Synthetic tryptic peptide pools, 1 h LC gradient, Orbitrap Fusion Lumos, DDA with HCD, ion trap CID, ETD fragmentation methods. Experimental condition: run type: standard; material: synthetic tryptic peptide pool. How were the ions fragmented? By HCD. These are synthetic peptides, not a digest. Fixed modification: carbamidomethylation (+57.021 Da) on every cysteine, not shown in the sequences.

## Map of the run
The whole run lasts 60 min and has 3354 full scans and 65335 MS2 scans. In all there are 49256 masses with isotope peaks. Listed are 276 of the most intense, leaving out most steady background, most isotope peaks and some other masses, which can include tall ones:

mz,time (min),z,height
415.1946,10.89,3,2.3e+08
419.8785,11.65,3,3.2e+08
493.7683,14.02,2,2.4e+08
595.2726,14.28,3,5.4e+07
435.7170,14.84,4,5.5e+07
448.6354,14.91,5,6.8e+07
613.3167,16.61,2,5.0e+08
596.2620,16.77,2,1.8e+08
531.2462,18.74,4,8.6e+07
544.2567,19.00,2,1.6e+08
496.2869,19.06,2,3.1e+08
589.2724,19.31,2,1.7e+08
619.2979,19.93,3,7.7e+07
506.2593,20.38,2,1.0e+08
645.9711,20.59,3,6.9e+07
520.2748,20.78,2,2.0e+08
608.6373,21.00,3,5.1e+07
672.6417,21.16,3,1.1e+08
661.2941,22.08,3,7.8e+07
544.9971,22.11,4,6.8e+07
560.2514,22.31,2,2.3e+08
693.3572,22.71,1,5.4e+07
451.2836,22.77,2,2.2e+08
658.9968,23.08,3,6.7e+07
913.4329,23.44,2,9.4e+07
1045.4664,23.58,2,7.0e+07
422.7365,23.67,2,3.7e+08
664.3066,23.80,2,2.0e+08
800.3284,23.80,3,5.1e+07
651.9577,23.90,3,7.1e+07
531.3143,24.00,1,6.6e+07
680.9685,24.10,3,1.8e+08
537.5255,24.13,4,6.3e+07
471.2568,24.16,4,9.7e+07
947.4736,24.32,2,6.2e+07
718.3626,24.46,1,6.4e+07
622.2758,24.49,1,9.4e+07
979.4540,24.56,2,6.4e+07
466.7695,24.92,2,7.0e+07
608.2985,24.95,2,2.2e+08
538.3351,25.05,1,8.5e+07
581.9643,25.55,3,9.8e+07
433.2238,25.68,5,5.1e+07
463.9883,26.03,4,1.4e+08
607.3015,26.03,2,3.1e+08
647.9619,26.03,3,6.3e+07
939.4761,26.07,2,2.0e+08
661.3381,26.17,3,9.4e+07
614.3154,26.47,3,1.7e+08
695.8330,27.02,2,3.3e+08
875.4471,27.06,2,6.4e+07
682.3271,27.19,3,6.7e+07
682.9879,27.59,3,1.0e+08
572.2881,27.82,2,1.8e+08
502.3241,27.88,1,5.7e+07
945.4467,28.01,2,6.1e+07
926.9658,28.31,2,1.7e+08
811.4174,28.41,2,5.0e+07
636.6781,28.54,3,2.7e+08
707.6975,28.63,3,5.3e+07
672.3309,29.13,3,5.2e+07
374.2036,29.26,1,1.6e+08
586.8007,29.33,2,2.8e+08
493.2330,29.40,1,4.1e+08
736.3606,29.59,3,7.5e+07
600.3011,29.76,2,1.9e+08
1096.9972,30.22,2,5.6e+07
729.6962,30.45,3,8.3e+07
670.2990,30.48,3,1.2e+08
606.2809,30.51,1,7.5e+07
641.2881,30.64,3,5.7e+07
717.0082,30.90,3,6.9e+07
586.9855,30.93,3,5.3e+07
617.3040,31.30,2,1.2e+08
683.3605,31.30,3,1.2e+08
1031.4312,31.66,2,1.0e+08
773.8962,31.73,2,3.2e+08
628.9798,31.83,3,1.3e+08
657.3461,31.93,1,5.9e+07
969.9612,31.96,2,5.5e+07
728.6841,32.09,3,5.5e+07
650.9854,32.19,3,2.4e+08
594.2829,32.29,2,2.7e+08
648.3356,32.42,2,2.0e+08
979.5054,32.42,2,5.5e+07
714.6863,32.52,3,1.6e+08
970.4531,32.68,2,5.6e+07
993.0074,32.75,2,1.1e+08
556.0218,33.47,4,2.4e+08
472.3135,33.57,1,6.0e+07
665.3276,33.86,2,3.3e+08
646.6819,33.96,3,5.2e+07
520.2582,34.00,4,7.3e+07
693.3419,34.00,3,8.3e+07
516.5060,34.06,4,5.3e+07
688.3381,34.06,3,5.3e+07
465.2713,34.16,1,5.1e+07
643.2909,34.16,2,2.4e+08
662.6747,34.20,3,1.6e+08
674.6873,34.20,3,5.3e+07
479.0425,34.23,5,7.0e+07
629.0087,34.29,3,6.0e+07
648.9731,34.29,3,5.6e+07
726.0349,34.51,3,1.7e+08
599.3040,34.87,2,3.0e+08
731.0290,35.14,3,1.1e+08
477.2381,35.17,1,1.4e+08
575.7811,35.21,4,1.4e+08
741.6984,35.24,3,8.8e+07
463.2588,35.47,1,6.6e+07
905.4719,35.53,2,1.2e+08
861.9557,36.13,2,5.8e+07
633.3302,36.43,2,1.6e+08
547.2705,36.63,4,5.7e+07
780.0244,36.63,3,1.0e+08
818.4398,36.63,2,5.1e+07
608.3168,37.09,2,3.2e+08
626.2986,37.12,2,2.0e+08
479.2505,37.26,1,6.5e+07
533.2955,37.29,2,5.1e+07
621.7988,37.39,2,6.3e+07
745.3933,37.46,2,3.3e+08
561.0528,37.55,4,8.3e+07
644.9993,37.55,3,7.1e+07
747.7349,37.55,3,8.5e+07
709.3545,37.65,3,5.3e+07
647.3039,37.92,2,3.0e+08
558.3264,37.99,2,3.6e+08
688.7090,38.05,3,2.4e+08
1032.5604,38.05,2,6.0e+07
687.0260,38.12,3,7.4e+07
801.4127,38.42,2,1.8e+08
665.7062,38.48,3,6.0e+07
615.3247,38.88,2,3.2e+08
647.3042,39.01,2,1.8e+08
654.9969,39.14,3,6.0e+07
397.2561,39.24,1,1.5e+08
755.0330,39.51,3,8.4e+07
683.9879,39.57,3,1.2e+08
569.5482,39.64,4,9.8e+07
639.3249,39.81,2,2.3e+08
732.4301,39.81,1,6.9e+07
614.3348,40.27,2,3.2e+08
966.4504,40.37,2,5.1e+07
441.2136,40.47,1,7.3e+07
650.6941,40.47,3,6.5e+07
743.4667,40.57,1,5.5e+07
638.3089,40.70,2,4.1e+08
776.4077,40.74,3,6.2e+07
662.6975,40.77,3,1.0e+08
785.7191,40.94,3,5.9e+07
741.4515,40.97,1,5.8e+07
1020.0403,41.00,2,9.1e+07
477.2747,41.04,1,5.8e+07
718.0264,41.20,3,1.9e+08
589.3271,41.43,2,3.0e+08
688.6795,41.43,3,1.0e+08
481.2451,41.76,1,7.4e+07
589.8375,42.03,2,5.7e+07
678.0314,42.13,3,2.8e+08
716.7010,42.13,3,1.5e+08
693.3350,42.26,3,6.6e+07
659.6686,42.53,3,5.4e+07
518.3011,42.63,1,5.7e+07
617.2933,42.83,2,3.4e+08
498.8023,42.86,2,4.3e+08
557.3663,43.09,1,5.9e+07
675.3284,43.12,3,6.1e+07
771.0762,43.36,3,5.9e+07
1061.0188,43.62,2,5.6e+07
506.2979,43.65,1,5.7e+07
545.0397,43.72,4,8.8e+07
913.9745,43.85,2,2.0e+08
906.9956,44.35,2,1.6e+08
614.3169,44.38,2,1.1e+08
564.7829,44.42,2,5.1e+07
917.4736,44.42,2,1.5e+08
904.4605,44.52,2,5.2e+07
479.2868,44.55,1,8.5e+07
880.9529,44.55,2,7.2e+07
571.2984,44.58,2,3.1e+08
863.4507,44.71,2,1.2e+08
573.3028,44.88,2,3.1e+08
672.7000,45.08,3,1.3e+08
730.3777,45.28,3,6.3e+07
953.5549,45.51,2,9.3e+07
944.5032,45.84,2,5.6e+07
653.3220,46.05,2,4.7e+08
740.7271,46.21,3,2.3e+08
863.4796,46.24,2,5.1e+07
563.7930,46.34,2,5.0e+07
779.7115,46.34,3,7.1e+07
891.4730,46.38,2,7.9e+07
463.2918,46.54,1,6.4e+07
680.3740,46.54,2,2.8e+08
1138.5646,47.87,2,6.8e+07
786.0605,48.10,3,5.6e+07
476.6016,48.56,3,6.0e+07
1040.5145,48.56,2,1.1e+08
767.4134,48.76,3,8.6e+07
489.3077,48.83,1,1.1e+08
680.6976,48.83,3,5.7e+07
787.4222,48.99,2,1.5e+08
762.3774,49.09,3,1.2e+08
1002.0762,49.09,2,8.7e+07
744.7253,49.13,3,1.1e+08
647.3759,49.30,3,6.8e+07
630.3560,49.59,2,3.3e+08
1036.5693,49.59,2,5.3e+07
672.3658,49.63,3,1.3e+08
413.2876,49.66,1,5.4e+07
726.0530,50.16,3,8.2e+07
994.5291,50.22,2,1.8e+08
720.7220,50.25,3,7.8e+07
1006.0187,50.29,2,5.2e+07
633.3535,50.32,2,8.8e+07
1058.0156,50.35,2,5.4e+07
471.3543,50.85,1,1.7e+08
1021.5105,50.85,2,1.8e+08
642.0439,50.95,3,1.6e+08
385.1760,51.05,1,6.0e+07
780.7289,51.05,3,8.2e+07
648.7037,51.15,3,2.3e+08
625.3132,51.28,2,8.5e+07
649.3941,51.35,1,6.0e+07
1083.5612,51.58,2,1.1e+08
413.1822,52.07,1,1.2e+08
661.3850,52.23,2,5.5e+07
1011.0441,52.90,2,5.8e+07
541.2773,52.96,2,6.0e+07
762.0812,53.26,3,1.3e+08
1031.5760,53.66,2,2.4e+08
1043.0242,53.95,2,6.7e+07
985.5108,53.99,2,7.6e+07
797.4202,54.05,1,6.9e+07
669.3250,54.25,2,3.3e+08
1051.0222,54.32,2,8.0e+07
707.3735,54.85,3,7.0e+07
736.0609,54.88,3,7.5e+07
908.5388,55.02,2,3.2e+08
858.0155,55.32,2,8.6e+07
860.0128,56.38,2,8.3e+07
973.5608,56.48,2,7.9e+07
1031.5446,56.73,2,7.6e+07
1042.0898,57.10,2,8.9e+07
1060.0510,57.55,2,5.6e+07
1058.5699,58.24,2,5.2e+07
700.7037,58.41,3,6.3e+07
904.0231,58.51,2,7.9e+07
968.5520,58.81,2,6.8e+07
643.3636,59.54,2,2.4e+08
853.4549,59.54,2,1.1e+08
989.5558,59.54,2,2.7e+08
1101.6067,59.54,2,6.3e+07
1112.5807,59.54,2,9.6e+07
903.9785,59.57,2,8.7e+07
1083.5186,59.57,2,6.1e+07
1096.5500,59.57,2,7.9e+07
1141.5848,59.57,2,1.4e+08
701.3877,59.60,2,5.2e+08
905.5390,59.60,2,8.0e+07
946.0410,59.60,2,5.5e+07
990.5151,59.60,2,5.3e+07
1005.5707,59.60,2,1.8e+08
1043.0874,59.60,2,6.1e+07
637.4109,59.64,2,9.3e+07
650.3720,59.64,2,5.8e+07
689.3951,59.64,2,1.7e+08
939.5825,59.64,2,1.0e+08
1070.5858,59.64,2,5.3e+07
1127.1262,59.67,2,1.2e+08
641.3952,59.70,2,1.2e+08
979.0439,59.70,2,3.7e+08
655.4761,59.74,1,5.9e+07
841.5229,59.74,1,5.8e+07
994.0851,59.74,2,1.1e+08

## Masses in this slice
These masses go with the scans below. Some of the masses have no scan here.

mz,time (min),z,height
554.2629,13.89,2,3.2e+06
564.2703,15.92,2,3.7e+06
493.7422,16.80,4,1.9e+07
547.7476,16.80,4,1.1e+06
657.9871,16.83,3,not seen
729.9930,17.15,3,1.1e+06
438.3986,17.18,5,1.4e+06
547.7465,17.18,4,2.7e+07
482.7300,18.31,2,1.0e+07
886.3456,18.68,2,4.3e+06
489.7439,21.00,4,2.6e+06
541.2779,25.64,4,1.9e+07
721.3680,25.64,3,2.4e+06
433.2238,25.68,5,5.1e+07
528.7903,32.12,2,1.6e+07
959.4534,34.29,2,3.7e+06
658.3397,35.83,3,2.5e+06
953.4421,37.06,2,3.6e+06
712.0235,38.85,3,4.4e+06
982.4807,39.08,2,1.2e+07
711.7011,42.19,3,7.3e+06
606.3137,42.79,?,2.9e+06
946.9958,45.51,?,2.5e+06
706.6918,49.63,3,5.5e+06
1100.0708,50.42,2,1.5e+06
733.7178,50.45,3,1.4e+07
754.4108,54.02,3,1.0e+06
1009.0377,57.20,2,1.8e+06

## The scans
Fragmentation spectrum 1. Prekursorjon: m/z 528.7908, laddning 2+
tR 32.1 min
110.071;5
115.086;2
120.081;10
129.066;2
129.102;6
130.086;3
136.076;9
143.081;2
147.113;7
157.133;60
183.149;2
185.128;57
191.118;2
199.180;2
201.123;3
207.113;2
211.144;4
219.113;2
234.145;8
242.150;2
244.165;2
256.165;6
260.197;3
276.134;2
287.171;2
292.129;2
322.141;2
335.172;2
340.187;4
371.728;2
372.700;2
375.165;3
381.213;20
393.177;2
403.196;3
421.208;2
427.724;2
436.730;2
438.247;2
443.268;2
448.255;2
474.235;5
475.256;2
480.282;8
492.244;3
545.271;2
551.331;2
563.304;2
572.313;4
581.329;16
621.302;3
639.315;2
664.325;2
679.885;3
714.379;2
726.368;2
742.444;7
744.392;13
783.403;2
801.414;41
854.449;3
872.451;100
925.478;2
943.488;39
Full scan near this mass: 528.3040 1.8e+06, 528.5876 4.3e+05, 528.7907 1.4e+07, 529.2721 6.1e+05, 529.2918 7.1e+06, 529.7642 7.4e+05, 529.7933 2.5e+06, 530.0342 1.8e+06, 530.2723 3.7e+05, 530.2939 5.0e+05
Fragment annotation: 115.086 AA-CO internal | 120.081 Imm-F | 129.066 AG internal | 129.102 y1-H2O | 130.086 y1-NH3 | 136.076 Imm-Y | 143.081 AA internal | 147.113 y1 | 157.133 a2 | 185.128 b2 | 201.123 TV internal | 234.145 y2 | 256.165 b3 | 292.129 AGY internal | 322.141 GYT internal | 372.700 y6++ | 381.213 y3 | 393.177 AGYT internal | 421.208 GYTV internal | 427.724 y8-H2O++ | 436.730 y8++ | 480.282 y4 | 581.329 y5 | 744.392 y6 | 783.403 y7-H2O | 801.414 y7 | 872.451 y8 | 925.478 y9-H2O | 943.488 y9
Top candidate: LAAGYTVFSK
Match confidence: 0.99

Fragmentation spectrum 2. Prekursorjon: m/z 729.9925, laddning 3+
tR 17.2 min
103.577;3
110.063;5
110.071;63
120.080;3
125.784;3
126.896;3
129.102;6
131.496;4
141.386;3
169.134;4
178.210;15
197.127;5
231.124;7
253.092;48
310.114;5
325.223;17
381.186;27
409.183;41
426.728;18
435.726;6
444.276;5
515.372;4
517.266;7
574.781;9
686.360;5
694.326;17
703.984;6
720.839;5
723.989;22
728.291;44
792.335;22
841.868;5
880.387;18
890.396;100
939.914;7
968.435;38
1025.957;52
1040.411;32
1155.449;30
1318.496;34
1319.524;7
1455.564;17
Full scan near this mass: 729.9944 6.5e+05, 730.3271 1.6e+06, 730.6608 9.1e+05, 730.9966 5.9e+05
Fragment annotation: 110.071 Imm-H | 120.080 Imm-F | 169.134 VP-CO internal | 197.127 VP internal | 253.092 b2 | 310.114 b3 | 325.223 PVK internal | 381.186 a4 | 409.183 b4 | 426.728 b8-H2O++ | 435.726 b8++ | 517.266 b9++ | 574.781 b10++ | 694.326 y6 | 723.989 p-H2O+++ | 728.291 y12++ | 792.335 y13++ | 841.868 y14++ | 880.387 y8 | 890.396 y15++ | 939.914 y16++ | 968.435 y17++ | 1025.957 y18++ | 1040.411 y9 | 1155.449 y10 | 1318.496 y11 | 1455.564 y12
Top candidate: HDGVPVKHYDCGESGNNFR
Match confidence: 0.99

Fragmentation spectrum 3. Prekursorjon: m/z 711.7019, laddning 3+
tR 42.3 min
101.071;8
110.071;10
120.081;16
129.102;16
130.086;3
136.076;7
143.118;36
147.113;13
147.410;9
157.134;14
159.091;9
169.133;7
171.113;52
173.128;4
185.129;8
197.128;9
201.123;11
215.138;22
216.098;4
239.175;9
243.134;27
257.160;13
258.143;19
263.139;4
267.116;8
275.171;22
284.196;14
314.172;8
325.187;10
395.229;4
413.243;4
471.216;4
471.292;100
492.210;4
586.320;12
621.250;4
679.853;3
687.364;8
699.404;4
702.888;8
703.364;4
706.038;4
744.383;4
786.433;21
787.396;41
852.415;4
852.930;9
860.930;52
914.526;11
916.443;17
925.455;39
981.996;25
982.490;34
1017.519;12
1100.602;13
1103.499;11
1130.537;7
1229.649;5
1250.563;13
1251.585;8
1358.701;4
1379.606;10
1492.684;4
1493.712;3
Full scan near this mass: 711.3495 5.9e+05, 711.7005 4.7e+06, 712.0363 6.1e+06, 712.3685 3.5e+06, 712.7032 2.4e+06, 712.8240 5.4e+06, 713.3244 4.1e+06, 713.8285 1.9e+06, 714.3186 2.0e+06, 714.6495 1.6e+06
Fragment annotation: 101.071 Imm-Q | 120.081 Imm-F | 129.102 y1-H2O | 130.086 y1-NH3 | 143.118 a2 | 147.113 y1 | 157.134 AI-CO internal | 159.091 Imm-W | 169.133 PV-CO internal | 171.113 b2 | 173.128 SL-CO internal | 185.129 AI internal | 197.128 PV internal | 201.123 SL internal | 215.138 IE-CO internal | 216.098 SQ internal | 243.134 IE internal | 257.160 y2-H2O | 258.143 y2-NH3 | 275.171 y2 | 284.196 b3 | 314.172 AIE internal | 325.187 PVQ internal | 395.229 b4-H2O | 413.243 b4 | 471.292 y4 | 492.210 EFSQ internal | 586.320 y5 | 679.853 y11++ | 699.404 y6 | 786.433 y7 | 787.396 y13++ | 852.415 y14-NH3++ | 860.930 y14++ | 914.526 y8 | 916.443 y15-H2O++ | 925.455 y15++ | 981.996 y16++ | 982.490 y16++ M+1 | 1017.519 y17++ | 1100.602 y9 | 1229.649 y10 | 1358.701 y11
Top candidate: VAIEFSQEEWKSLDPVQK
Match confidence: 0.99

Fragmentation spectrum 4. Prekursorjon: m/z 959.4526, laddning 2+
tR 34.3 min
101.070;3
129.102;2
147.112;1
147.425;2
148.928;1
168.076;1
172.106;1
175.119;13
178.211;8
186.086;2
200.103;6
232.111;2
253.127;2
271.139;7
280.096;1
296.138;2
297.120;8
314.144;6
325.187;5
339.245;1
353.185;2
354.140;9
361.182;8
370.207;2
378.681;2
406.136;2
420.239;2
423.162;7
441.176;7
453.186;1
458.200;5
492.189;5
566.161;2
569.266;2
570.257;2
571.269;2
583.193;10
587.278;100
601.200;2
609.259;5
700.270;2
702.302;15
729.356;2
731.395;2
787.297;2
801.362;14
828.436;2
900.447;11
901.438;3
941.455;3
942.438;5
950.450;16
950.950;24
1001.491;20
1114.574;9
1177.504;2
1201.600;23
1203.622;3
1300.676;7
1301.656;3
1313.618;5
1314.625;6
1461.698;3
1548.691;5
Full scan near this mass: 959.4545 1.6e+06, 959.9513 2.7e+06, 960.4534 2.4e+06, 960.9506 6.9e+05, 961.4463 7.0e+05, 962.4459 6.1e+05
Fragment annotation: 101.070 a1 | 168.076 b2-H2O | 175.119 y1 | 186.086 b2 | 296.138 b3-H2O | 297.120 b3-NH3 | 314.144 b3 | 354.140 b4-NH3 | 361.182 y3 | 441.176 b5-NH3 | 458.200 b5 | 569.266 y5-H2O | 570.257 y5-NH3 | 587.278 y5 | 601.200 b6-NH3 | 700.270 b7-NH3 | 702.302 y6 | 787.297 b8-NH3 | 801.362 y7 | 900.447 y8 | 901.438 y8 M+1 | 950.450 p-H2O++ | 950.950 p-NH3++ | 1001.491 y9 | 1114.574 y10 | 1201.600 y11 | 1300.676 y12 | 1313.618 b13-H2O | 1314.625 b13-H2O M+1
Top candidate: QGQGSCVSLTVVDPEADR
Match confidence: 0.99

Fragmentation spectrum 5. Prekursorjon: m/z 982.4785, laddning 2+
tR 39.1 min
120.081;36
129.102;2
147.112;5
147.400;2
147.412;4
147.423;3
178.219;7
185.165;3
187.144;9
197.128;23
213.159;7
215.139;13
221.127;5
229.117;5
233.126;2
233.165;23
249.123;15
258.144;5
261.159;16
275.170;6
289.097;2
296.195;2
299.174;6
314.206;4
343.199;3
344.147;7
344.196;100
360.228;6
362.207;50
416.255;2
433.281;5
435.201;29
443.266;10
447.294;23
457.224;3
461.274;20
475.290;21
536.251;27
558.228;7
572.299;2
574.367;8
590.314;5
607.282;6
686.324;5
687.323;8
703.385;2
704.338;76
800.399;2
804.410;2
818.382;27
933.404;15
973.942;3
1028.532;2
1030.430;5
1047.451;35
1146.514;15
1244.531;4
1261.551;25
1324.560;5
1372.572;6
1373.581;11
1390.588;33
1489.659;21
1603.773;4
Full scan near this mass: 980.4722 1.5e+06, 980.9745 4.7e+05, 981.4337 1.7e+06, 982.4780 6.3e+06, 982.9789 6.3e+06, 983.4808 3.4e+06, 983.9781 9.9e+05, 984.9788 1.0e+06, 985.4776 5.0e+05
Fragment annotation: 120.081 Imm-F | 129.102 y1-H2O | 147.112 y1 | 185.165 IV-CO internal | 187.144 a2 | 197.128 b2-H2O | 213.159 IV internal | 215.139 b2 | 221.127 TF-CO internal | 229.117 VE internal | 233.165 FI-CO internal | 249.123 TF internal | 258.144 y2-NH3 | 261.159 FI internal | 275.170 y2 | 289.097 CQ internal | 344.147 VED internal | 344.196 b3-H2O | 360.228 FIV internal | 362.207 b3 | 435.201 y3 | 447.294 a4 | 457.224 IVED internal | 461.274 TFIV internal | 475.290 b4 | 536.251 y4 | 558.228 PATCQ internal | 607.282 y5 | 686.324 y6-H2O | 704.338 y6 | 818.382 y7 | 933.404 y8 | 1030.430 y9-NH3 | 1047.451 y9 | 1146.514 y10 | 1244.531 y11-NH3 | 1261.551 y11 | 1372.572 y12-H2O | 1390.588 y12 | 1489.659 y13
Top candidate: ITFIVEDVNDNPATCQK
Match confidence: 0.99

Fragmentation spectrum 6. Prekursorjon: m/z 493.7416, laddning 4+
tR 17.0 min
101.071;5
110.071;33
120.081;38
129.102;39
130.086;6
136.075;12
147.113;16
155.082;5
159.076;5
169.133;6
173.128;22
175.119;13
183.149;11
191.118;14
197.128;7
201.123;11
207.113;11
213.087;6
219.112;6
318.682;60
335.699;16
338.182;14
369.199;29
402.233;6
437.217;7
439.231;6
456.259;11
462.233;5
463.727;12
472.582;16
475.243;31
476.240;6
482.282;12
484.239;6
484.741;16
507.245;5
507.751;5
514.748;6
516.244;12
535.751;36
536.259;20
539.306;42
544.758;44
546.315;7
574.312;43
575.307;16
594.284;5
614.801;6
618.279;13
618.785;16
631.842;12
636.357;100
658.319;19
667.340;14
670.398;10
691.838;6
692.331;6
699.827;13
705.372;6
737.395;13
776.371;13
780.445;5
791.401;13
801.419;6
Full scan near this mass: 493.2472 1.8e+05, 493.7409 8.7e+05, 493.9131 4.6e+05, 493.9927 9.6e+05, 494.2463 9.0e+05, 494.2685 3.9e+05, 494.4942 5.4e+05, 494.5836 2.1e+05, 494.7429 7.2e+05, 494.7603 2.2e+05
Fragment annotation: 110.071 Imm-H | 155.082 PG internal | 159.076 SA internal | 169.133 VP-CO internal | 173.128 a2 | 175.119 y1 | 197.128 VP internal | 201.123 b2 | 213.087 PD internal | 318.682 y6++ | 338.182 b3 | 369.199 y3 | 437.217 b8++ | 462.233 y9-H2O++ | 463.727 b9-H2O++ | 475.243 b4 | 476.240 b4 M+1 | 482.282 y4 | 507.245 b10-H2O++ | 507.751 b10-H2O++ M+1 | 514.748 y10++ | 516.244 b10++ | 535.751 b11-H2O++ | 536.259 b11-H2O++ M+1 | 539.306 y5 | 544.758 b11++ | 546.315 a5 | 574.312 b5 | 575.307 b5 M+1 | 618.279 b12++ | 618.785 b12++ M+1 | 636.357 y6 | 699.827 y14++ | 737.395 y7
Top candidate: SLHHVPDSASGM[Oxidation]TPGLGHR
Match confidence: 0.99

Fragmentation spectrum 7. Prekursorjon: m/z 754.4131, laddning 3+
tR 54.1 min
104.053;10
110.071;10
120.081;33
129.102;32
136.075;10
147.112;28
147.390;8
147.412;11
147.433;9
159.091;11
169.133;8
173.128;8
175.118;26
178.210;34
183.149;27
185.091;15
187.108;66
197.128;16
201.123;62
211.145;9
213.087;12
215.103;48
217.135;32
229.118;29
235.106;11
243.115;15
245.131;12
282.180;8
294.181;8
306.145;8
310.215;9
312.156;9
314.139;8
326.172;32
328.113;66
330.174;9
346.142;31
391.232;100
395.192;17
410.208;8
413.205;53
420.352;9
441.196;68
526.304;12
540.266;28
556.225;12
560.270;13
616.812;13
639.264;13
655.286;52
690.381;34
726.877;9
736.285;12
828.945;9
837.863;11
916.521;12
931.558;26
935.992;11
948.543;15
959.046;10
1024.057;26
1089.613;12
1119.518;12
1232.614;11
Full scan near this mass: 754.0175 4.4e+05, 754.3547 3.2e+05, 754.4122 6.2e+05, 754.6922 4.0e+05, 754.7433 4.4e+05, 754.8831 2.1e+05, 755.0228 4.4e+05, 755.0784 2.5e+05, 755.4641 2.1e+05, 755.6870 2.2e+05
Fragment annotation: nothing assigned
Top candidate: not identified

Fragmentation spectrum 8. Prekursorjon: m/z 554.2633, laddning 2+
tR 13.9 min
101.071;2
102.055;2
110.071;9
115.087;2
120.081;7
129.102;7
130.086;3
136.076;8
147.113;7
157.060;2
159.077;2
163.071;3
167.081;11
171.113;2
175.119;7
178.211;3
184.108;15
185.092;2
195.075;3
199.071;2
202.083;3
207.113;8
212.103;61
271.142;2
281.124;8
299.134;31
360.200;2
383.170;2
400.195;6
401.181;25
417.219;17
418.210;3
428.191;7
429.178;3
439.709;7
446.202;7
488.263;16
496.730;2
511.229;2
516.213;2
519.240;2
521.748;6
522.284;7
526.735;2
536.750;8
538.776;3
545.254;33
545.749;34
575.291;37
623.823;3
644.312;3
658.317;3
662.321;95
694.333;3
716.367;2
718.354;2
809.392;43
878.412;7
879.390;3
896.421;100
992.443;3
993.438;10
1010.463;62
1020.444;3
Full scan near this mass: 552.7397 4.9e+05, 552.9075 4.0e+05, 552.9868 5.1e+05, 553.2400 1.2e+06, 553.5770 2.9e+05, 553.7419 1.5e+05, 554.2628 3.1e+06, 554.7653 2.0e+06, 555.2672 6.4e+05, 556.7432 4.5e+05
Fragment annotation: 101.071 Imm-Q | 120.081 Imm-F | 159.077 SA internal | 175.119 y1 | 184.108 a2 | 195.075 b2-NH3 | 202.083 NS internal | 212.103 b2 | 271.142 a3 | 281.124 b3-H2O | 299.134 b3 | 360.200 y3 | 400.195 y4-NH3 | 417.219 y4 | 418.210 a4 | 428.191 b4-H2O | 429.178 b4-NH3 | 439.709 y9-H2O++ | 446.202 b4 | 496.730 y10-H2O++ | 516.213 b5-NH3 | 545.254 p-H2O++ | 545.749 p-NH3++ | 575.291 y6 | 644.312 y7-H2O | 662.321 y7 | 809.392 y8 | 878.412 y9-H2O | 879.390 y9-NH3 | 896.421 y9 | 993.438 y10-NH3 | 1010.463 y10
Top candidate: PNSFSSAGGQR
Match confidence: 0.99

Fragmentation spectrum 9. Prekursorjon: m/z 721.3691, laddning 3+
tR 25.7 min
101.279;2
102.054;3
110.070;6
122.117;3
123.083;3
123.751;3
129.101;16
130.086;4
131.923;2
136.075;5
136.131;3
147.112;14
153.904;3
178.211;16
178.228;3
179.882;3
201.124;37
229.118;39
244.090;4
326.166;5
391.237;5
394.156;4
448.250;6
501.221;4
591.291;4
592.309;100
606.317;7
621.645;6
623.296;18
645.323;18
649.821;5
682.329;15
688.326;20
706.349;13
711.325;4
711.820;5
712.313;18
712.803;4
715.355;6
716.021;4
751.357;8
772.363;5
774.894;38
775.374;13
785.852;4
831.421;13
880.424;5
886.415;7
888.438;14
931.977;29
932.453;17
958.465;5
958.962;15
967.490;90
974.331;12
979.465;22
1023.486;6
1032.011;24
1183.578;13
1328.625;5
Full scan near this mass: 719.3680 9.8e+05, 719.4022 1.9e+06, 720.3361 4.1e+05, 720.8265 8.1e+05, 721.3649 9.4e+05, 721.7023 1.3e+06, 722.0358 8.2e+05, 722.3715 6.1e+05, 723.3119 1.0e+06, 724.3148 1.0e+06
Fragment annotation: 102.054 Imm-E | 110.070 Imm-H | 129.101 y1-H2O | 130.086 y1-NH3 | 147.112 y1 | 201.124 a2 | 229.118 b2 | 391.237 y3 | 448.250 y4 | 501.221 b5 | 592.309 y10++ | 606.317 y6 | 621.645 y16+++ | 645.323 y17+++ | 649.821 y11++ | 688.326 y18+++ | 706.349 y12++ | 715.355 p-H2O+++ | 751.357 b7 | 774.894 y13++ | 831.421 y14++ | 886.415 b16++ | 888.438 y15++ | 931.977 y16++ | 958.465 y17-H2O++ | 958.962 y17-NH3++ | 967.490 y17++ | 979.465 b9 | 1023.486 y18-NH3++ | 1032.011 y18++ | 1183.578 y10
Top candidate: VEASNLHLDHRFHSAGPFK
Match confidence: 0.99

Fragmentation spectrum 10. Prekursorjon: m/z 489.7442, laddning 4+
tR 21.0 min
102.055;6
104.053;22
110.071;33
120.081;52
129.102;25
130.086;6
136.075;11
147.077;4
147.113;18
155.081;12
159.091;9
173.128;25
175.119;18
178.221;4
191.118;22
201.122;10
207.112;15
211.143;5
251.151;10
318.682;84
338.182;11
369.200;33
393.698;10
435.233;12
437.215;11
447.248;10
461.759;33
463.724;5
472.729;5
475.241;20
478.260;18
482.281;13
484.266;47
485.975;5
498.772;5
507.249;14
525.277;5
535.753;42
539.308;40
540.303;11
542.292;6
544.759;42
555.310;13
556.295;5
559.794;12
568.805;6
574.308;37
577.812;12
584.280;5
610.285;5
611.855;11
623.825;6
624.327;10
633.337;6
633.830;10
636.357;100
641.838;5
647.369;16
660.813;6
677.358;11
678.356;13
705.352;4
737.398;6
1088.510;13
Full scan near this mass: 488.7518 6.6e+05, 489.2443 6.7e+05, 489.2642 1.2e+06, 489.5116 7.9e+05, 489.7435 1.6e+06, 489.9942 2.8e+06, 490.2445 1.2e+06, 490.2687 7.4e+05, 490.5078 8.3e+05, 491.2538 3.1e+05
Against scan 6, the neutral mass is about 15.99 Da lighter. Recurring here: that scan's b11++, y1, y3, y4, y5, y6, y6++ and y7. Moved by the same mass, divided by the ion's charge: scan 6's b12++ to 610.285.
Fragment annotation: 104.053 Imm-M | 110.071 Imm-H | 155.081 PG internal | 173.128 a2 | 175.119 y1 | 201.122 b2 | 251.151 LH internal | 318.682 y6++ | 338.182 b3 | 369.200 y3 | 393.698 b7++ | 437.215 b8++ | 447.248 a4 | 463.724 b9-H2O++ | 472.729 b9++ | 475.241 b4 | 482.281 y4 | 507.249 b10-H2O++ | 535.753 b11-H2O++ | 539.308 y5 | 540.303 y5 M+1 | 544.759 b11++ | 556.295 b5-H2O | 574.308 b5 | 610.285 b12++ | 636.357 y6 | 660.813 b13++ | 737.398 y7 | 1088.510 b11
Top candidate: SLHHVPDSASGMTPGLGHR
Match confidence: 0.99

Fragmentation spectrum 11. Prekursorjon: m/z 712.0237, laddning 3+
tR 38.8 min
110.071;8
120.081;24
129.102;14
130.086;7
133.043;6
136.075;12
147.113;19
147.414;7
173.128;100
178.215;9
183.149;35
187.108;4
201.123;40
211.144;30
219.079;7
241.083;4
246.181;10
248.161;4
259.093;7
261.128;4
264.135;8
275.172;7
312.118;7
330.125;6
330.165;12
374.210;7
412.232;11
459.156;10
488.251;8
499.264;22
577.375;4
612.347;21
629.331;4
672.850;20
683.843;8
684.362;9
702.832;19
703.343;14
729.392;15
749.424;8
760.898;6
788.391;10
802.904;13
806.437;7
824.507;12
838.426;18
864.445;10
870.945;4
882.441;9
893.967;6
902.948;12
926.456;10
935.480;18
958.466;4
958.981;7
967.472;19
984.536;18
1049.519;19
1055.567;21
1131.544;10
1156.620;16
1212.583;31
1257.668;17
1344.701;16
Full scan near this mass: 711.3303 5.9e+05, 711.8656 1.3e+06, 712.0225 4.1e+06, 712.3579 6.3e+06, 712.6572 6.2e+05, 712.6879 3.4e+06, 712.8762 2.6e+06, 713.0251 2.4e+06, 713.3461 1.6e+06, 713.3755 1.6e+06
Fragment annotation: 110.071 Imm-H | 129.102 y1-H2O | 130.086 y1-NH3 | 133.043 Imm-C(cam) | 147.113 y1 | 173.128 a2 | 201.123 b2 | 219.079 AM[Oxidation] internal | 241.083 EE-H2O internal | 259.093 EE internal | 261.128 M[Oxidation]L internal | 275.172 y2 | 312.118 EEA-H2O internal | 330.125 EEA internal | 330.165 b3 | 412.232 y3 | 499.264 y4 | 612.347 y5 | 629.331 y11++ | 672.850 y12++ | 729.392 y13++ | 802.904 y14++ | 806.437 y15-CH4SO++ | 824.507 y7 | 838.426 y15++ | 870.945 y16-CH4SO++ | 902.948 y16++ | 935.480 y17-CH4SO++ | 958.466 y17-H2O++ | 958.981 y17-H2O++ M+1 | 967.472 y17++ | 984.536 y8 | 1055.567 y9 | 1156.620 y10 | 1257.668 y11 | 1344.701 y12
Top candidate: SLEEAM[Oxidation]LSTTACIVLSHQK
Match confidence: 0.99

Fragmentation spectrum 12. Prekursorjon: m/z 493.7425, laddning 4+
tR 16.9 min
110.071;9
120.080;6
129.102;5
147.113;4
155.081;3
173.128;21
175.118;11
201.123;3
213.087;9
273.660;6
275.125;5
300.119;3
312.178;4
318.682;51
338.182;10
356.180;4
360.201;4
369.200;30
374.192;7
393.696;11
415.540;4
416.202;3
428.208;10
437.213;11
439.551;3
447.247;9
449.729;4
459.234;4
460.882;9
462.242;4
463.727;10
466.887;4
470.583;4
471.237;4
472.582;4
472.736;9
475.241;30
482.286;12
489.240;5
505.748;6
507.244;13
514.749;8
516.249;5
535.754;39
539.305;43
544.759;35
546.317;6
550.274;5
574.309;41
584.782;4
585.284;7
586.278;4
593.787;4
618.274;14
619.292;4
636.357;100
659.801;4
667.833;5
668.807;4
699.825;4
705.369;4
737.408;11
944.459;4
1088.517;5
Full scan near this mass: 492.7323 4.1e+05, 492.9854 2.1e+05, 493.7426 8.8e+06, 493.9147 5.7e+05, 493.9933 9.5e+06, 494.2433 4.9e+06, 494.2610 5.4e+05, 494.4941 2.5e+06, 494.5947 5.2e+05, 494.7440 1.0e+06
Same precursor as scan 6 and at about the same time. The peaks in common include that scan's y3, y4, y5, y6, y6++, y7, y10++ and y14++.
Fragment annotation: 110.071 Imm-H | 155.081 PG internal | 173.128 a2 | 175.118 y1 | 201.123 b2 | 213.087 PD internal | 275.125 HH internal | 300.119 PDS internal | 312.178 y2 | 318.682 y6++ | 338.182 b3 | 360.201 y7-H2O++ | 369.200 y3 | 374.192 HHV internal | 393.696 b7++ | 428.208 b8-H2O++ | 437.213 b8++ | 447.247 a4 | 462.242 PGLGH internal | 463.727 b9-H2O++ | 466.887 y14+++ | 471.237 y9++ | 472.736 b9++ | 475.241 b4 | 482.286 y4 | 489.240 p-H2O++++ | 505.748 y10-H2O++ | 507.244 b10-H2O++ | 514.749 y10++ | 516.249 b10++ | 535.754 b11-H2O++ | 539.305 y5 | 544.759 b11++ | 546.317 a5 | 550.274 y11++ | 574.309 b5 | 584.782 y12-H2O++ | 593.787 y12++ | 618.274 b12++ | 636.357 y6 | 659.801 b13-H2O++ | 667.833 y14-CH4SO++ | 668.807 b13++ | 699.825 y14++ | 737.408 y7 | 944.459 b9 | 1088.517 b11
Top candidate: SLHHVPDSASGM[Oxidation]TPGLGHR
Match confidence: 0.99

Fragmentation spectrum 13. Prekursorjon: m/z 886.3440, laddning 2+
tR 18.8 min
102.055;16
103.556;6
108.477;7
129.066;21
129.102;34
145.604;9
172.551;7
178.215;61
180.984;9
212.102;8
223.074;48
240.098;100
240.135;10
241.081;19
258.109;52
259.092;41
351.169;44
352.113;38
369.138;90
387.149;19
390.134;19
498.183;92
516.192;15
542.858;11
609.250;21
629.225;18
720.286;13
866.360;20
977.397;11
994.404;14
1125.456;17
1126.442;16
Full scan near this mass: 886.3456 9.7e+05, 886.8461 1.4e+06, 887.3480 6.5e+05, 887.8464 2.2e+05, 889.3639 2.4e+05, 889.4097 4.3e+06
Fragment annotation: 102.055 a1 | 223.074 y2 | 240.098 b2-H2O | 241.081 b2-NH3 | 258.109 b2 | 259.092 EE internal | 351.169 y3 | 369.138 b3-H2O | 387.149 b3 | 390.134 EEM internal | 498.183 b4-H2O | 516.192 b4 | 609.250 y5 | 629.225 b5-H2O | 720.286 y6-NH3 | 866.360 y7 | 977.397 y8-NH3 | 994.404 y8 | 1125.456 y9 | 1126.442 y9 M+1
Top candidate: EQEEMMQEQEEKM[Oxidation]G
Match confidence: 0.99

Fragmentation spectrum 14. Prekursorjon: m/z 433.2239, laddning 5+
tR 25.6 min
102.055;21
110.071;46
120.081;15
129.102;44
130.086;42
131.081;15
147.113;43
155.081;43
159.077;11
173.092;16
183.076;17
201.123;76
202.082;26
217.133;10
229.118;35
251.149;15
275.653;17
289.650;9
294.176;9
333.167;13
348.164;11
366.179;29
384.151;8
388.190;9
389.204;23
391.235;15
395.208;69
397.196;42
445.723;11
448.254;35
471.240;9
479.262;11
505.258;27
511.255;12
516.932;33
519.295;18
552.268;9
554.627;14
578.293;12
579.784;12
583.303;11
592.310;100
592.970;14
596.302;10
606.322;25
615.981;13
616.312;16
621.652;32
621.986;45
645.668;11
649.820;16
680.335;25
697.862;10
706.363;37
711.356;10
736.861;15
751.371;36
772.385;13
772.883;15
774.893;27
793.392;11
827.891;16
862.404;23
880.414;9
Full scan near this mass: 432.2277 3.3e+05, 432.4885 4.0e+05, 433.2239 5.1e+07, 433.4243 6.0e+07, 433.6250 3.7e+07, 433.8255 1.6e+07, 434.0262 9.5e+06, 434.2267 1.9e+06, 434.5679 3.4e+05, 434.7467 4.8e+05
The same neutral mass as scan 9, in a different charge state and at about the same time. Shared peaks include scan 9's y3, y4, y6, y10++, y11++, y12++, y13++ and y16+++.
Fragment annotation: 102.055 Imm-E | 110.071 Imm-H | 120.081 Imm-F | 129.102 y1-H2O | 130.086 y1-NH3 | 131.081 AS-CO internal | 147.113 y1 | 155.081 GP internal | 159.077 AS internal | 201.123 a2 | 202.082 SN internal | 229.118 b2 | 251.149 LH internal | 294.176 y2 | 366.179 HLD internal | 391.235 y3 | 395.208 y10+++ | 445.723 y8++ | 448.254 y4 | 471.240 y12+++ | 479.262 LHLD internal | 516.932 y13+++ | 519.295 y5 | 554.627 y14+++ | 578.293 HRFH internal | 583.303 y10-H2O++ | 592.310 y10++ | 596.302 b6-H2O | 606.322 y6 | 621.652 y16+++ | 621.986 y16+++ M+1 | 649.820 y11++ | 706.363 y12++ | 751.371 b7 | 774.893 y13++
Top candidate: VEASNLHLDHRFHSAGPFK
Match confidence: 0.99

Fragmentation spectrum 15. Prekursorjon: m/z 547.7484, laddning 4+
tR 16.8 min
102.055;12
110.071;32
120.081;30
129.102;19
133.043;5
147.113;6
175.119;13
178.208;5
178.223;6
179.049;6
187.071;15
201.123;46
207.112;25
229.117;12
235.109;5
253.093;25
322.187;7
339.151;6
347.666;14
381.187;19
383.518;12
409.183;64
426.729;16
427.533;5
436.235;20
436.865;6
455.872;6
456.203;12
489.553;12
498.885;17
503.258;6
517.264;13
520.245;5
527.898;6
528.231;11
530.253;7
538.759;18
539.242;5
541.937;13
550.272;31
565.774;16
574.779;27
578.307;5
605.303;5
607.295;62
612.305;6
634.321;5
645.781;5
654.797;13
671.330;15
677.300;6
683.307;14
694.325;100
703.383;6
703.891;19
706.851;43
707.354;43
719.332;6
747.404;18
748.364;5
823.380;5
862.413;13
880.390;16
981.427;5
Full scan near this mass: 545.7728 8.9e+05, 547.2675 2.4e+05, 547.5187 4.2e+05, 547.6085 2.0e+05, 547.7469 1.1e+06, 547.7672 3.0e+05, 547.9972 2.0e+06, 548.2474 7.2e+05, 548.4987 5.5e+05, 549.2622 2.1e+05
The same neutral mass as scan 2, in a different charge state and at about the same time. The peaks in common include scan 2's b2, b4, b9++, b10++, y6 and y8.
Fragment annotation: 102.055 Imm-E | 110.071 Imm-H | 120.081 Imm-F | 133.043 Imm-C(cam) | 175.119 y1 | 187.071 GE internal | 253.093 b2 | 322.187 y2 | 339.151 y6-NH3++ | 347.666 y6++ | 381.187 a4 | 383.518 b10+++ | 409.183 b4 | 426.729 b8-H2O++ | 436.235 y3 | 436.865 b11+++ | 455.872 b12+++ | 498.885 b13+++ | 517.264 b9++ | 527.898 b14+++ | 550.272 y4 | 565.774 b10-H2O++ | 574.779 b10++ | 605.303 b6 | 607.295 y5 | 645.781 b11-H2O++ | 654.797 b11++ | 677.300 y6-NH3 | 683.307 b12++ | 694.325 y6 | 880.390 y8
Top candidate: HDGVPVKHYDCGESGNNFR
Match confidence: 0.99

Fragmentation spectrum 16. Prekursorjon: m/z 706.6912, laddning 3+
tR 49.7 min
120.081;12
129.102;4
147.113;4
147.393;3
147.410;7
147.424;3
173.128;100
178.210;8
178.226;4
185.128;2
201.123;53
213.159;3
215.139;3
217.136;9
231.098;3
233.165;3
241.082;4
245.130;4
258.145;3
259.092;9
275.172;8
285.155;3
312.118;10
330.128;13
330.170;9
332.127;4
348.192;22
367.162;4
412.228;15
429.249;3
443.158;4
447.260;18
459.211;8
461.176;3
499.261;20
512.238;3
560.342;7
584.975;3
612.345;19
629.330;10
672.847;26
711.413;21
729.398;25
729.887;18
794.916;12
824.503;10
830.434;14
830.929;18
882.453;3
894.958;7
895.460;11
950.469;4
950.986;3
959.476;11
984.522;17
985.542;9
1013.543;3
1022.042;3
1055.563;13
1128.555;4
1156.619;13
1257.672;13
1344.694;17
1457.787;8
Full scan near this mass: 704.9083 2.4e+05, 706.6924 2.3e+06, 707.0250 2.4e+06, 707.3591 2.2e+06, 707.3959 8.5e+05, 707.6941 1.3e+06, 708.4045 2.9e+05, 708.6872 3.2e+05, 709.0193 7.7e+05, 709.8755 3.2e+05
Compared with scan 11, this peptide measures about 16.00 Da lighter. Shared peaks include that scan's y8, y9, y10, y11, y11++, y12, y12++ and y13++. Shifted by that mass, divided by the ion's charge: scan 11's y14++ to 794.916, y15++ to 830.434, y16++ to 894.958, y17++ to 959.476.
Fragment annotation: 129.102 y1-H2O | 147.113 y1 | 173.128 a2 | 201.123 b2 | 213.159 IV internal | 217.136 ML-CO internal | 231.098 EE-CO internal | 241.082 EE-H2O internal | 245.130 ML internal | 258.145 y2-NH3 | 259.092 EE internal | 275.172 y2 | 312.118 EEA-H2O internal | 330.128 EEA internal | 330.170 b3 | 332.127 EAM internal | 412.228 y3 | 459.211 b4 | 461.176 EEAM internal | 499.261 y4 | 512.238 b5-H2O | 612.345 y5 | 629.330 y11++ | 672.847 y12++ | 711.413 y6 | 729.398 y13++ | 794.916 y14++ | 824.503 y7 | 830.434 y15++ | 830.929 y15++ M+1 | 894.958 y16++ | 895.460 y16++ M+1 | 950.469 y17-H2O++ | 950.986 y17-NH3++ | 959.476 y17++ | 984.522 y8 | 985.542 y8 M+1 | 1055.563 y9 | 1156.619 y10 | 1257.672 y11 | 1344.694 y12 | 1457.787 y13
Top candidate: SLEEAMLSTTACIVLSHQK
Match confidence: 0.99

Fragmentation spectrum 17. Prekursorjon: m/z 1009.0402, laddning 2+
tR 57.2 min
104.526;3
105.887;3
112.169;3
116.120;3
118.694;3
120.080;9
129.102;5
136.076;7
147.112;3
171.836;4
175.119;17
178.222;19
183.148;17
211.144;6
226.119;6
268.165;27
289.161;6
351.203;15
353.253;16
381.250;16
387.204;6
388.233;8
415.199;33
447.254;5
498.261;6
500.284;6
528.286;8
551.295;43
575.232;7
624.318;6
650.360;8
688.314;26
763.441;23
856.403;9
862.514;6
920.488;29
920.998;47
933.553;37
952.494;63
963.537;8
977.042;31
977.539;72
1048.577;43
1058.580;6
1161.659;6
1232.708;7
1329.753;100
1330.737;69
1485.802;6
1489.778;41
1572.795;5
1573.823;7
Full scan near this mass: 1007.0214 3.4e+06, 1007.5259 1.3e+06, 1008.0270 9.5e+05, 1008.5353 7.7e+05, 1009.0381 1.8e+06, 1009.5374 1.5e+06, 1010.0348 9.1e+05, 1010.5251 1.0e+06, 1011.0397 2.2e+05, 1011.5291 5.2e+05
Fragment annotation: 136.076 Imm-Y | 175.119 y1 | 183.148 a2 | 211.144 b2 | 268.165 b3 | 289.161 y2 | 353.253 a4 | 381.250 b4 | 388.233 y3 | 415.199 PGLM[Oxidation] internal | 500.284 a5 | 528.286 b5 | 551.295 y4 | 575.232 PGLM[Oxidation]C internal | 624.318 b6-CH4SO | 650.360 y5 | 688.314 b6 | 763.441 y6 | 856.403 b8 | 862.514 y7 | 920.488 y17-CH4SO++ | 920.998 y17-CH4SO++ M+1 | 933.553 y8 | 952.494 y17++ | 977.042 p-CH4SO++ | 977.539 p-CH4SO++ M+1 | 1048.577 y9 | 1161.659 y10 | 1232.708 y11 | 1329.753 y12 | 1330.737 y12 M+1 | 1489.778 y13
Top candidate: LPGLM[Oxidation]CPAIDAVLVYVNR
Match confidence: 0.99

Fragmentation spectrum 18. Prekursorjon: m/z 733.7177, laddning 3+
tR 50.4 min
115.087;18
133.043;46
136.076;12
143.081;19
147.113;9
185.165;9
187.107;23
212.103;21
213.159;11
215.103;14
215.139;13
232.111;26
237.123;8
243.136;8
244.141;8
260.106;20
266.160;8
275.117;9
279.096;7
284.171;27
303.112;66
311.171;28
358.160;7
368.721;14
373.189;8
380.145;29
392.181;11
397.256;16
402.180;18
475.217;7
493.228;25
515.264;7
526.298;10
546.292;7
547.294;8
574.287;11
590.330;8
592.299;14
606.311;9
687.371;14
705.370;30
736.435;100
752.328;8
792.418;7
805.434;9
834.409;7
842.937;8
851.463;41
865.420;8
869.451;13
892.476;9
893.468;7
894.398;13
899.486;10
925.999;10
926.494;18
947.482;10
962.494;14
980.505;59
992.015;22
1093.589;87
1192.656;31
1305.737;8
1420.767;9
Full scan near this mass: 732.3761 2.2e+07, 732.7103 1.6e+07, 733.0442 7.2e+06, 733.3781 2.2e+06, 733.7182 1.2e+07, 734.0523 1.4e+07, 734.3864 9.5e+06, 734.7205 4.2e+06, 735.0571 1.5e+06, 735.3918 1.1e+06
Fragment annotation: 115.087 a2 | 133.043 Imm-C(cam) | 136.076 Imm-Y | 143.081 b2 | 147.113 y1 | 185.165 VL-CO internal | 213.159 VL internal | 215.139 LT internal | 232.111 CV-CO internal | 243.136 LE internal | 260.106 CV internal | 266.160 y2-H2O | 275.117 a3 | 279.096 YD internal | 284.171 y2 | 303.112 b3 | 358.160 LED internal | 368.721 y6++ | 373.189 CVL internal | 380.145 TYD internal | 392.181 YDL internal | 397.256 y3 | 402.180 b4 | 493.228 LTYD internal | 515.264 b5 | 526.298 y4 | 547.294 y9++ | 590.330 PLELH internal | 736.435 y6 | 792.418 y13++ | 842.937 y14++ | 851.463 y7 | 894.398 b8 | 899.486 y15++ | 962.494 y8-H2O | 980.505 y8 | 1093.589 y9 | 1192.656 y10 | 1305.737 y11 | 1420.767 y12
Top candidate: AACVLTYDLVLEDPLELHK
Match confidence: 0.99

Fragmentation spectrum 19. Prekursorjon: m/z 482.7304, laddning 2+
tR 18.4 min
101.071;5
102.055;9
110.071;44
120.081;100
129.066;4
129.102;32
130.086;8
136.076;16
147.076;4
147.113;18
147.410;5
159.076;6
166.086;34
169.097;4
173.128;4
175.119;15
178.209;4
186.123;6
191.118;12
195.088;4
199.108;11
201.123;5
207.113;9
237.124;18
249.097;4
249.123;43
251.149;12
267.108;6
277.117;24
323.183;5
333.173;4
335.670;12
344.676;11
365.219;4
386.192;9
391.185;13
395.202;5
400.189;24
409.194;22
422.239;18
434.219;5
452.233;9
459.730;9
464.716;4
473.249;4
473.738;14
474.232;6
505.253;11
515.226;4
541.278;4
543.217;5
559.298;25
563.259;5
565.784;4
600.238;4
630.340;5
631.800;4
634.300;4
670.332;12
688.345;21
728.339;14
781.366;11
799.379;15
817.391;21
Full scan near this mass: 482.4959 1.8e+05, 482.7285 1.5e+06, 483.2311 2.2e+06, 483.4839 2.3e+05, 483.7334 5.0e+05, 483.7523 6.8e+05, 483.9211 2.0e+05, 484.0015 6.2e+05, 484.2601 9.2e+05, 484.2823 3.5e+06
Fragment annotation: 102.055 Imm-E | 110.071 Imm-H | 120.081 Imm-F | 166.086 y1 | 186.123 GK internal | 195.088 HG internal | 237.124 y2 | 249.097 EH-H2O internal | 249.123 a2 | 267.108 EH internal | 277.117 b2 | 323.183 HGK internal | 335.670 y6-H2O++ | 344.676 y6++ | 365.219 y3 | 391.185 b7-H2O++ | 400.189 b7++ | 409.194 y7++ | 422.239 y4 | 515.226 a4 | 543.217 b4 | 559.298 y5 | 600.238 b5 | 670.332 y6-H2O | 688.345 y6 | 728.339 b6 | 781.366 b7-H2O | 799.379 b7 | 817.391 y7
Top candidate: FEEHGKAF
Match confidence: 0.99

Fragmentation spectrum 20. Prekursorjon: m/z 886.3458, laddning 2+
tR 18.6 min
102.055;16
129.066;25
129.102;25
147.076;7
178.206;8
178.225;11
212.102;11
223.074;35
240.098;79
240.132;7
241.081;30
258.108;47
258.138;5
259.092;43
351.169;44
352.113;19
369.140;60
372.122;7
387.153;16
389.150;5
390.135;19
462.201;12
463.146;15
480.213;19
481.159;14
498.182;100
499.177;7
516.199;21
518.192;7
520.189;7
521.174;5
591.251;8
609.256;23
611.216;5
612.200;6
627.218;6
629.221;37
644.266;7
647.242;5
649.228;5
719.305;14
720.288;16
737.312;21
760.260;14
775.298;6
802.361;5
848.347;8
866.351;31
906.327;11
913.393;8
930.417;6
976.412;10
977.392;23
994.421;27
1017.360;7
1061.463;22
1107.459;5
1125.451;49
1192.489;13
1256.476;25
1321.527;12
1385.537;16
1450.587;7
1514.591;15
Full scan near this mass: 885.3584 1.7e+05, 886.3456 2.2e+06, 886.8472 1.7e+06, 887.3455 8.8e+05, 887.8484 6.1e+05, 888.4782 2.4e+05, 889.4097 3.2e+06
The same precursor as scan 13 and at about the same time. Recurring here: scan 13's b3, b4, y2, y3, y5, y7, y8 and y9.
Fragment annotation: 102.055 a1 | 223.074 y2 | 240.098 b2-H2O | 241.081 b2-NH3 | 258.108 b2 | 259.092 EE internal | 351.169 y3 | 369.140 b3-H2O | 372.122 EEM-H2O internal | 387.153 b3 | 389.150 MQE internal | 390.135 EEM internal | 462.201 y4-H2O | 480.213 y4 | 498.182 b4-H2O | 499.177 b4-NH3 | 516.199 b4 | 518.192 QEEM internal | 520.189 EMMQ internal | 521.174 EEMM internal | 591.251 y5-H2O | 609.256 y5 | 629.221 b5-H2O | 647.242 b5 | 719.305 y6-H2O | 720.288 y6-NH3 | 737.312 y6 | 760.260 b6-H2O | 775.298 b12++ | 802.361 y7-CH4SO | 848.347 y7-H2O | 866.351 y7 | 906.327 b7 | 930.417 y8-CH4SO | 976.412 y8-H2O | 977.392 y8-NH3 | 994.421 y8 | 1017.360 b8-H2O | 1061.463 y9-CH4SO | 1107.459 y9-H2O | 1125.451 y9 | 1192.489 y10-CH4SO | 1256.476 y10 | 1321.527 y11-CH4SO | 1385.537 y11 | 1450.587 y12-CH4SO | 1514.591 y12
Top candidate: EQEEMMQEQEEKM[Oxidation]G
Match confidence: 0.99

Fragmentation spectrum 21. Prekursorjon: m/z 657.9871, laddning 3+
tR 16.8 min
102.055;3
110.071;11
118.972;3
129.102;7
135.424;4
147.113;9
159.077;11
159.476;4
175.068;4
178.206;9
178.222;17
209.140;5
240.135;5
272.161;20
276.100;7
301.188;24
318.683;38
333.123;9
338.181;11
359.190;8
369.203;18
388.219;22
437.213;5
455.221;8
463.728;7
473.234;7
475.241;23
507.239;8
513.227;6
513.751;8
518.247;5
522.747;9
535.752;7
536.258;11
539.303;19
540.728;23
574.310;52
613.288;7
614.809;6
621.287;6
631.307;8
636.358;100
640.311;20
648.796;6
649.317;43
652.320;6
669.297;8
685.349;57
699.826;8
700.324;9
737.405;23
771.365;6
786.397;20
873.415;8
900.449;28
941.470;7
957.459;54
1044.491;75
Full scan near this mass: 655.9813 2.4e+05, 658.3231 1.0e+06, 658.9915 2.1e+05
The same neutral mass as scan 12, at another charge and at about the same time. The peaks in common include scan 12's b5, b8++, y3, y5, y6, y6++, y7 and y14++.
Fragment annotation: 110.071 Imm-H | 318.683 y6++ | 338.181 b3 | 369.203 y3 | 437.213 b8++ | 463.728 b9-H2O++ | 475.241 b4 | 507.239 b10-H2O++ | 535.752 b11-H2O++ | 539.303 y5 | 574.310 b5 | 636.358 y6 | 652.320 p-NH3+++ | 699.826 y14++ | 700.324 y14++ M+1 | 737.405 y7 | 786.397 b7 | 873.415 b8 | 941.470 y9
Top candidate: SLHHVPDSASGM[Oxidation]TPGLGHR
Match confidence: 0.99

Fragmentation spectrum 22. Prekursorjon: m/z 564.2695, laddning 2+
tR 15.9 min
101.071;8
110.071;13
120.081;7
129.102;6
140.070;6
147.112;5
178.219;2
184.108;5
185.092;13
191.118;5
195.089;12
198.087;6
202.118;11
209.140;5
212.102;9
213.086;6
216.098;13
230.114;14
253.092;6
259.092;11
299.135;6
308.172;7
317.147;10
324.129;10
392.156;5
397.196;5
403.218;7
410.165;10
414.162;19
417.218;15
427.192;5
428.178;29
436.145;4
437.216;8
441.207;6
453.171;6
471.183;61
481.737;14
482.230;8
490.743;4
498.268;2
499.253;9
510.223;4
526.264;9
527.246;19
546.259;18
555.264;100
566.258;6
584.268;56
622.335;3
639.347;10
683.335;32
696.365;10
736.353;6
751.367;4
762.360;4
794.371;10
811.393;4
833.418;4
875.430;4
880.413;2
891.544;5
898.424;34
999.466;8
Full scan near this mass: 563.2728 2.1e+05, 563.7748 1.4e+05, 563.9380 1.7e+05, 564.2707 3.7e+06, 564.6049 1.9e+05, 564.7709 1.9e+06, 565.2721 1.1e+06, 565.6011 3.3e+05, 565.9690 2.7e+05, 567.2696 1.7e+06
Fragment annotation: 101.071 a1 | 110.071 Imm-H | 195.089 GH internal | 198.087 SQ-H2O internal | 202.118 a2 | 212.102 b2-H2O | 213.086 b2-NH3 | 216.098 SQ internal | 230.114 b2 | 259.092 y2-H2O | 299.135 b3-H2O | 308.172 IGH internal | 317.147 b3 | 324.129 GHE internal | 397.196 y7-H2O++ | 414.162 y3 | 417.218 b8-H2O++ | 427.192 b4-H2O | 428.178 b4-NH3 | 437.216 IGHE internal | 441.207 y8-NH3++ | 453.171 y4-H2O | 471.183 y4 | 481.737 b9-H2O++ | 482.230 b9-NH3++ | 490.743 b9++ | 526.264 b5-H2O | 527.246 b5-NH3 | 555.264 p-H2O++ | 566.258 y5-H2O | 584.268 y5 | 639.347 b6-H2O | 683.335 y6 | 696.365 b7-H2O | 794.371 y7-NH3 | 811.393 y7 | 880.413 y8-H2O | 898.424 y8 | 999.466 y9
Top candidate: QTSQVIGHEE
Match confidence: 0.99

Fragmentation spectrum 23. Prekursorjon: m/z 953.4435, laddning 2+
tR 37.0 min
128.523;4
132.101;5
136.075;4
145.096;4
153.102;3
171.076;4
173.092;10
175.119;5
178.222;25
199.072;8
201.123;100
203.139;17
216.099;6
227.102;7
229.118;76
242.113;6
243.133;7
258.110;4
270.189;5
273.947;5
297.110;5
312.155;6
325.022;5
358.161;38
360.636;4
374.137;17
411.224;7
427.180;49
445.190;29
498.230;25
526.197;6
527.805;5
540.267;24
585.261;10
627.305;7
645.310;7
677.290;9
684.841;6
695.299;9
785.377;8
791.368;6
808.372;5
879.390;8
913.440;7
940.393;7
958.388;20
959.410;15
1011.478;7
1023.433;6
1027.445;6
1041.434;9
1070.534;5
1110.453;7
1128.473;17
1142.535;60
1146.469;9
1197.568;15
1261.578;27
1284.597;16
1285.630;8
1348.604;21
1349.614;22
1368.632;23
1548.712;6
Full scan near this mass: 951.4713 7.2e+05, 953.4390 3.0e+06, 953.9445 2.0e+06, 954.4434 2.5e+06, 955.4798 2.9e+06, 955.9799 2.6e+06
Fragment annotation: 132.101 y1 | 145.096 TA-CO internal | 173.092 TA internal | 201.123 a2 | 203.139 y2 | 227.102 PE internal | 229.118 b2 | 243.133 LE internal | 358.161 b3 | 374.137 PEM[Oxidation] internal | 427.180 b4-H2O | 445.190 b4 | 498.230 PRED internal | 540.267 b5-H2O | 627.305 b6-H2O | 645.310 b6 | 879.390 y8 | 1142.535 b10 | 1197.568 y11-CH4SO | 1261.578 y11 | 1284.597 y12-CH4SO | 1348.604 y12 | 1349.614 y12 M+1 | 1368.632 b12 | 1548.712 y14
Top candidate: DLESLSPREDPEM[Oxidation]STAL
Match confidence: 0.99

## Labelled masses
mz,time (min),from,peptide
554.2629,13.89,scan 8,PNSFSSAGGQR
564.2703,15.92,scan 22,QTSQVIGHEE
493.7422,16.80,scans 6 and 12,SLHHVPDSASGM[Oxidation]TPGLGHR
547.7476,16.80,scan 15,HDGVPVKHYDCGESGNNFR
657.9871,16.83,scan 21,SLHHVPDSASGM[Oxidation]TPGLGHR
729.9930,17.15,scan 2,HDGVPVKHYDCGESGNNFR
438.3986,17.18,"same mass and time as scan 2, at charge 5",HDGVPVKHYDCGESGNNFR
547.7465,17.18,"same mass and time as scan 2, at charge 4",HDGVPVKHYDCGESGNNFR
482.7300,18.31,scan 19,FEEHGKAF
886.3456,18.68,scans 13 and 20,EQEEMMQEQEEKM[Oxidation]G
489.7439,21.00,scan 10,SLHHVPDSASGMTPGLGHR
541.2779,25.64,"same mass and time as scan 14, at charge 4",VEASNLHLDHRFHSAGPFK
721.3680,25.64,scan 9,VEASNLHLDHRFHSAGPFK
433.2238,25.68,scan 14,VEASNLHLDHRFHSAGPFK
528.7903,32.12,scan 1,LAAGYTVFSK
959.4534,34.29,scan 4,QGQGSCVSLTVVDPEADR
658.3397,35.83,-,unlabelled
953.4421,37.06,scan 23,DLESLSPREDPEM[Oxidation]STAL
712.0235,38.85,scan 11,SLEEAM[Oxidation]LSTTACIVLSHQK
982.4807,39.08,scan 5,ITFIVEDVNDNPATCQK
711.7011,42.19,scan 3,VAIEFSQEEWKSLDPVQK
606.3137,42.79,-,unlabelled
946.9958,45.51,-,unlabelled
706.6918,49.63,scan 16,SLEEAMLSTTACIVLSHQK
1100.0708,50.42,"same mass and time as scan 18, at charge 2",AACVLTYDLVLEDPLELHK
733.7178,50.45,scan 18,AACVLTYDLVLEDPLELHK
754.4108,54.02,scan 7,unlabelled
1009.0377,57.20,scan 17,LPGLM[Oxidation]CPAIDAVLVYVNR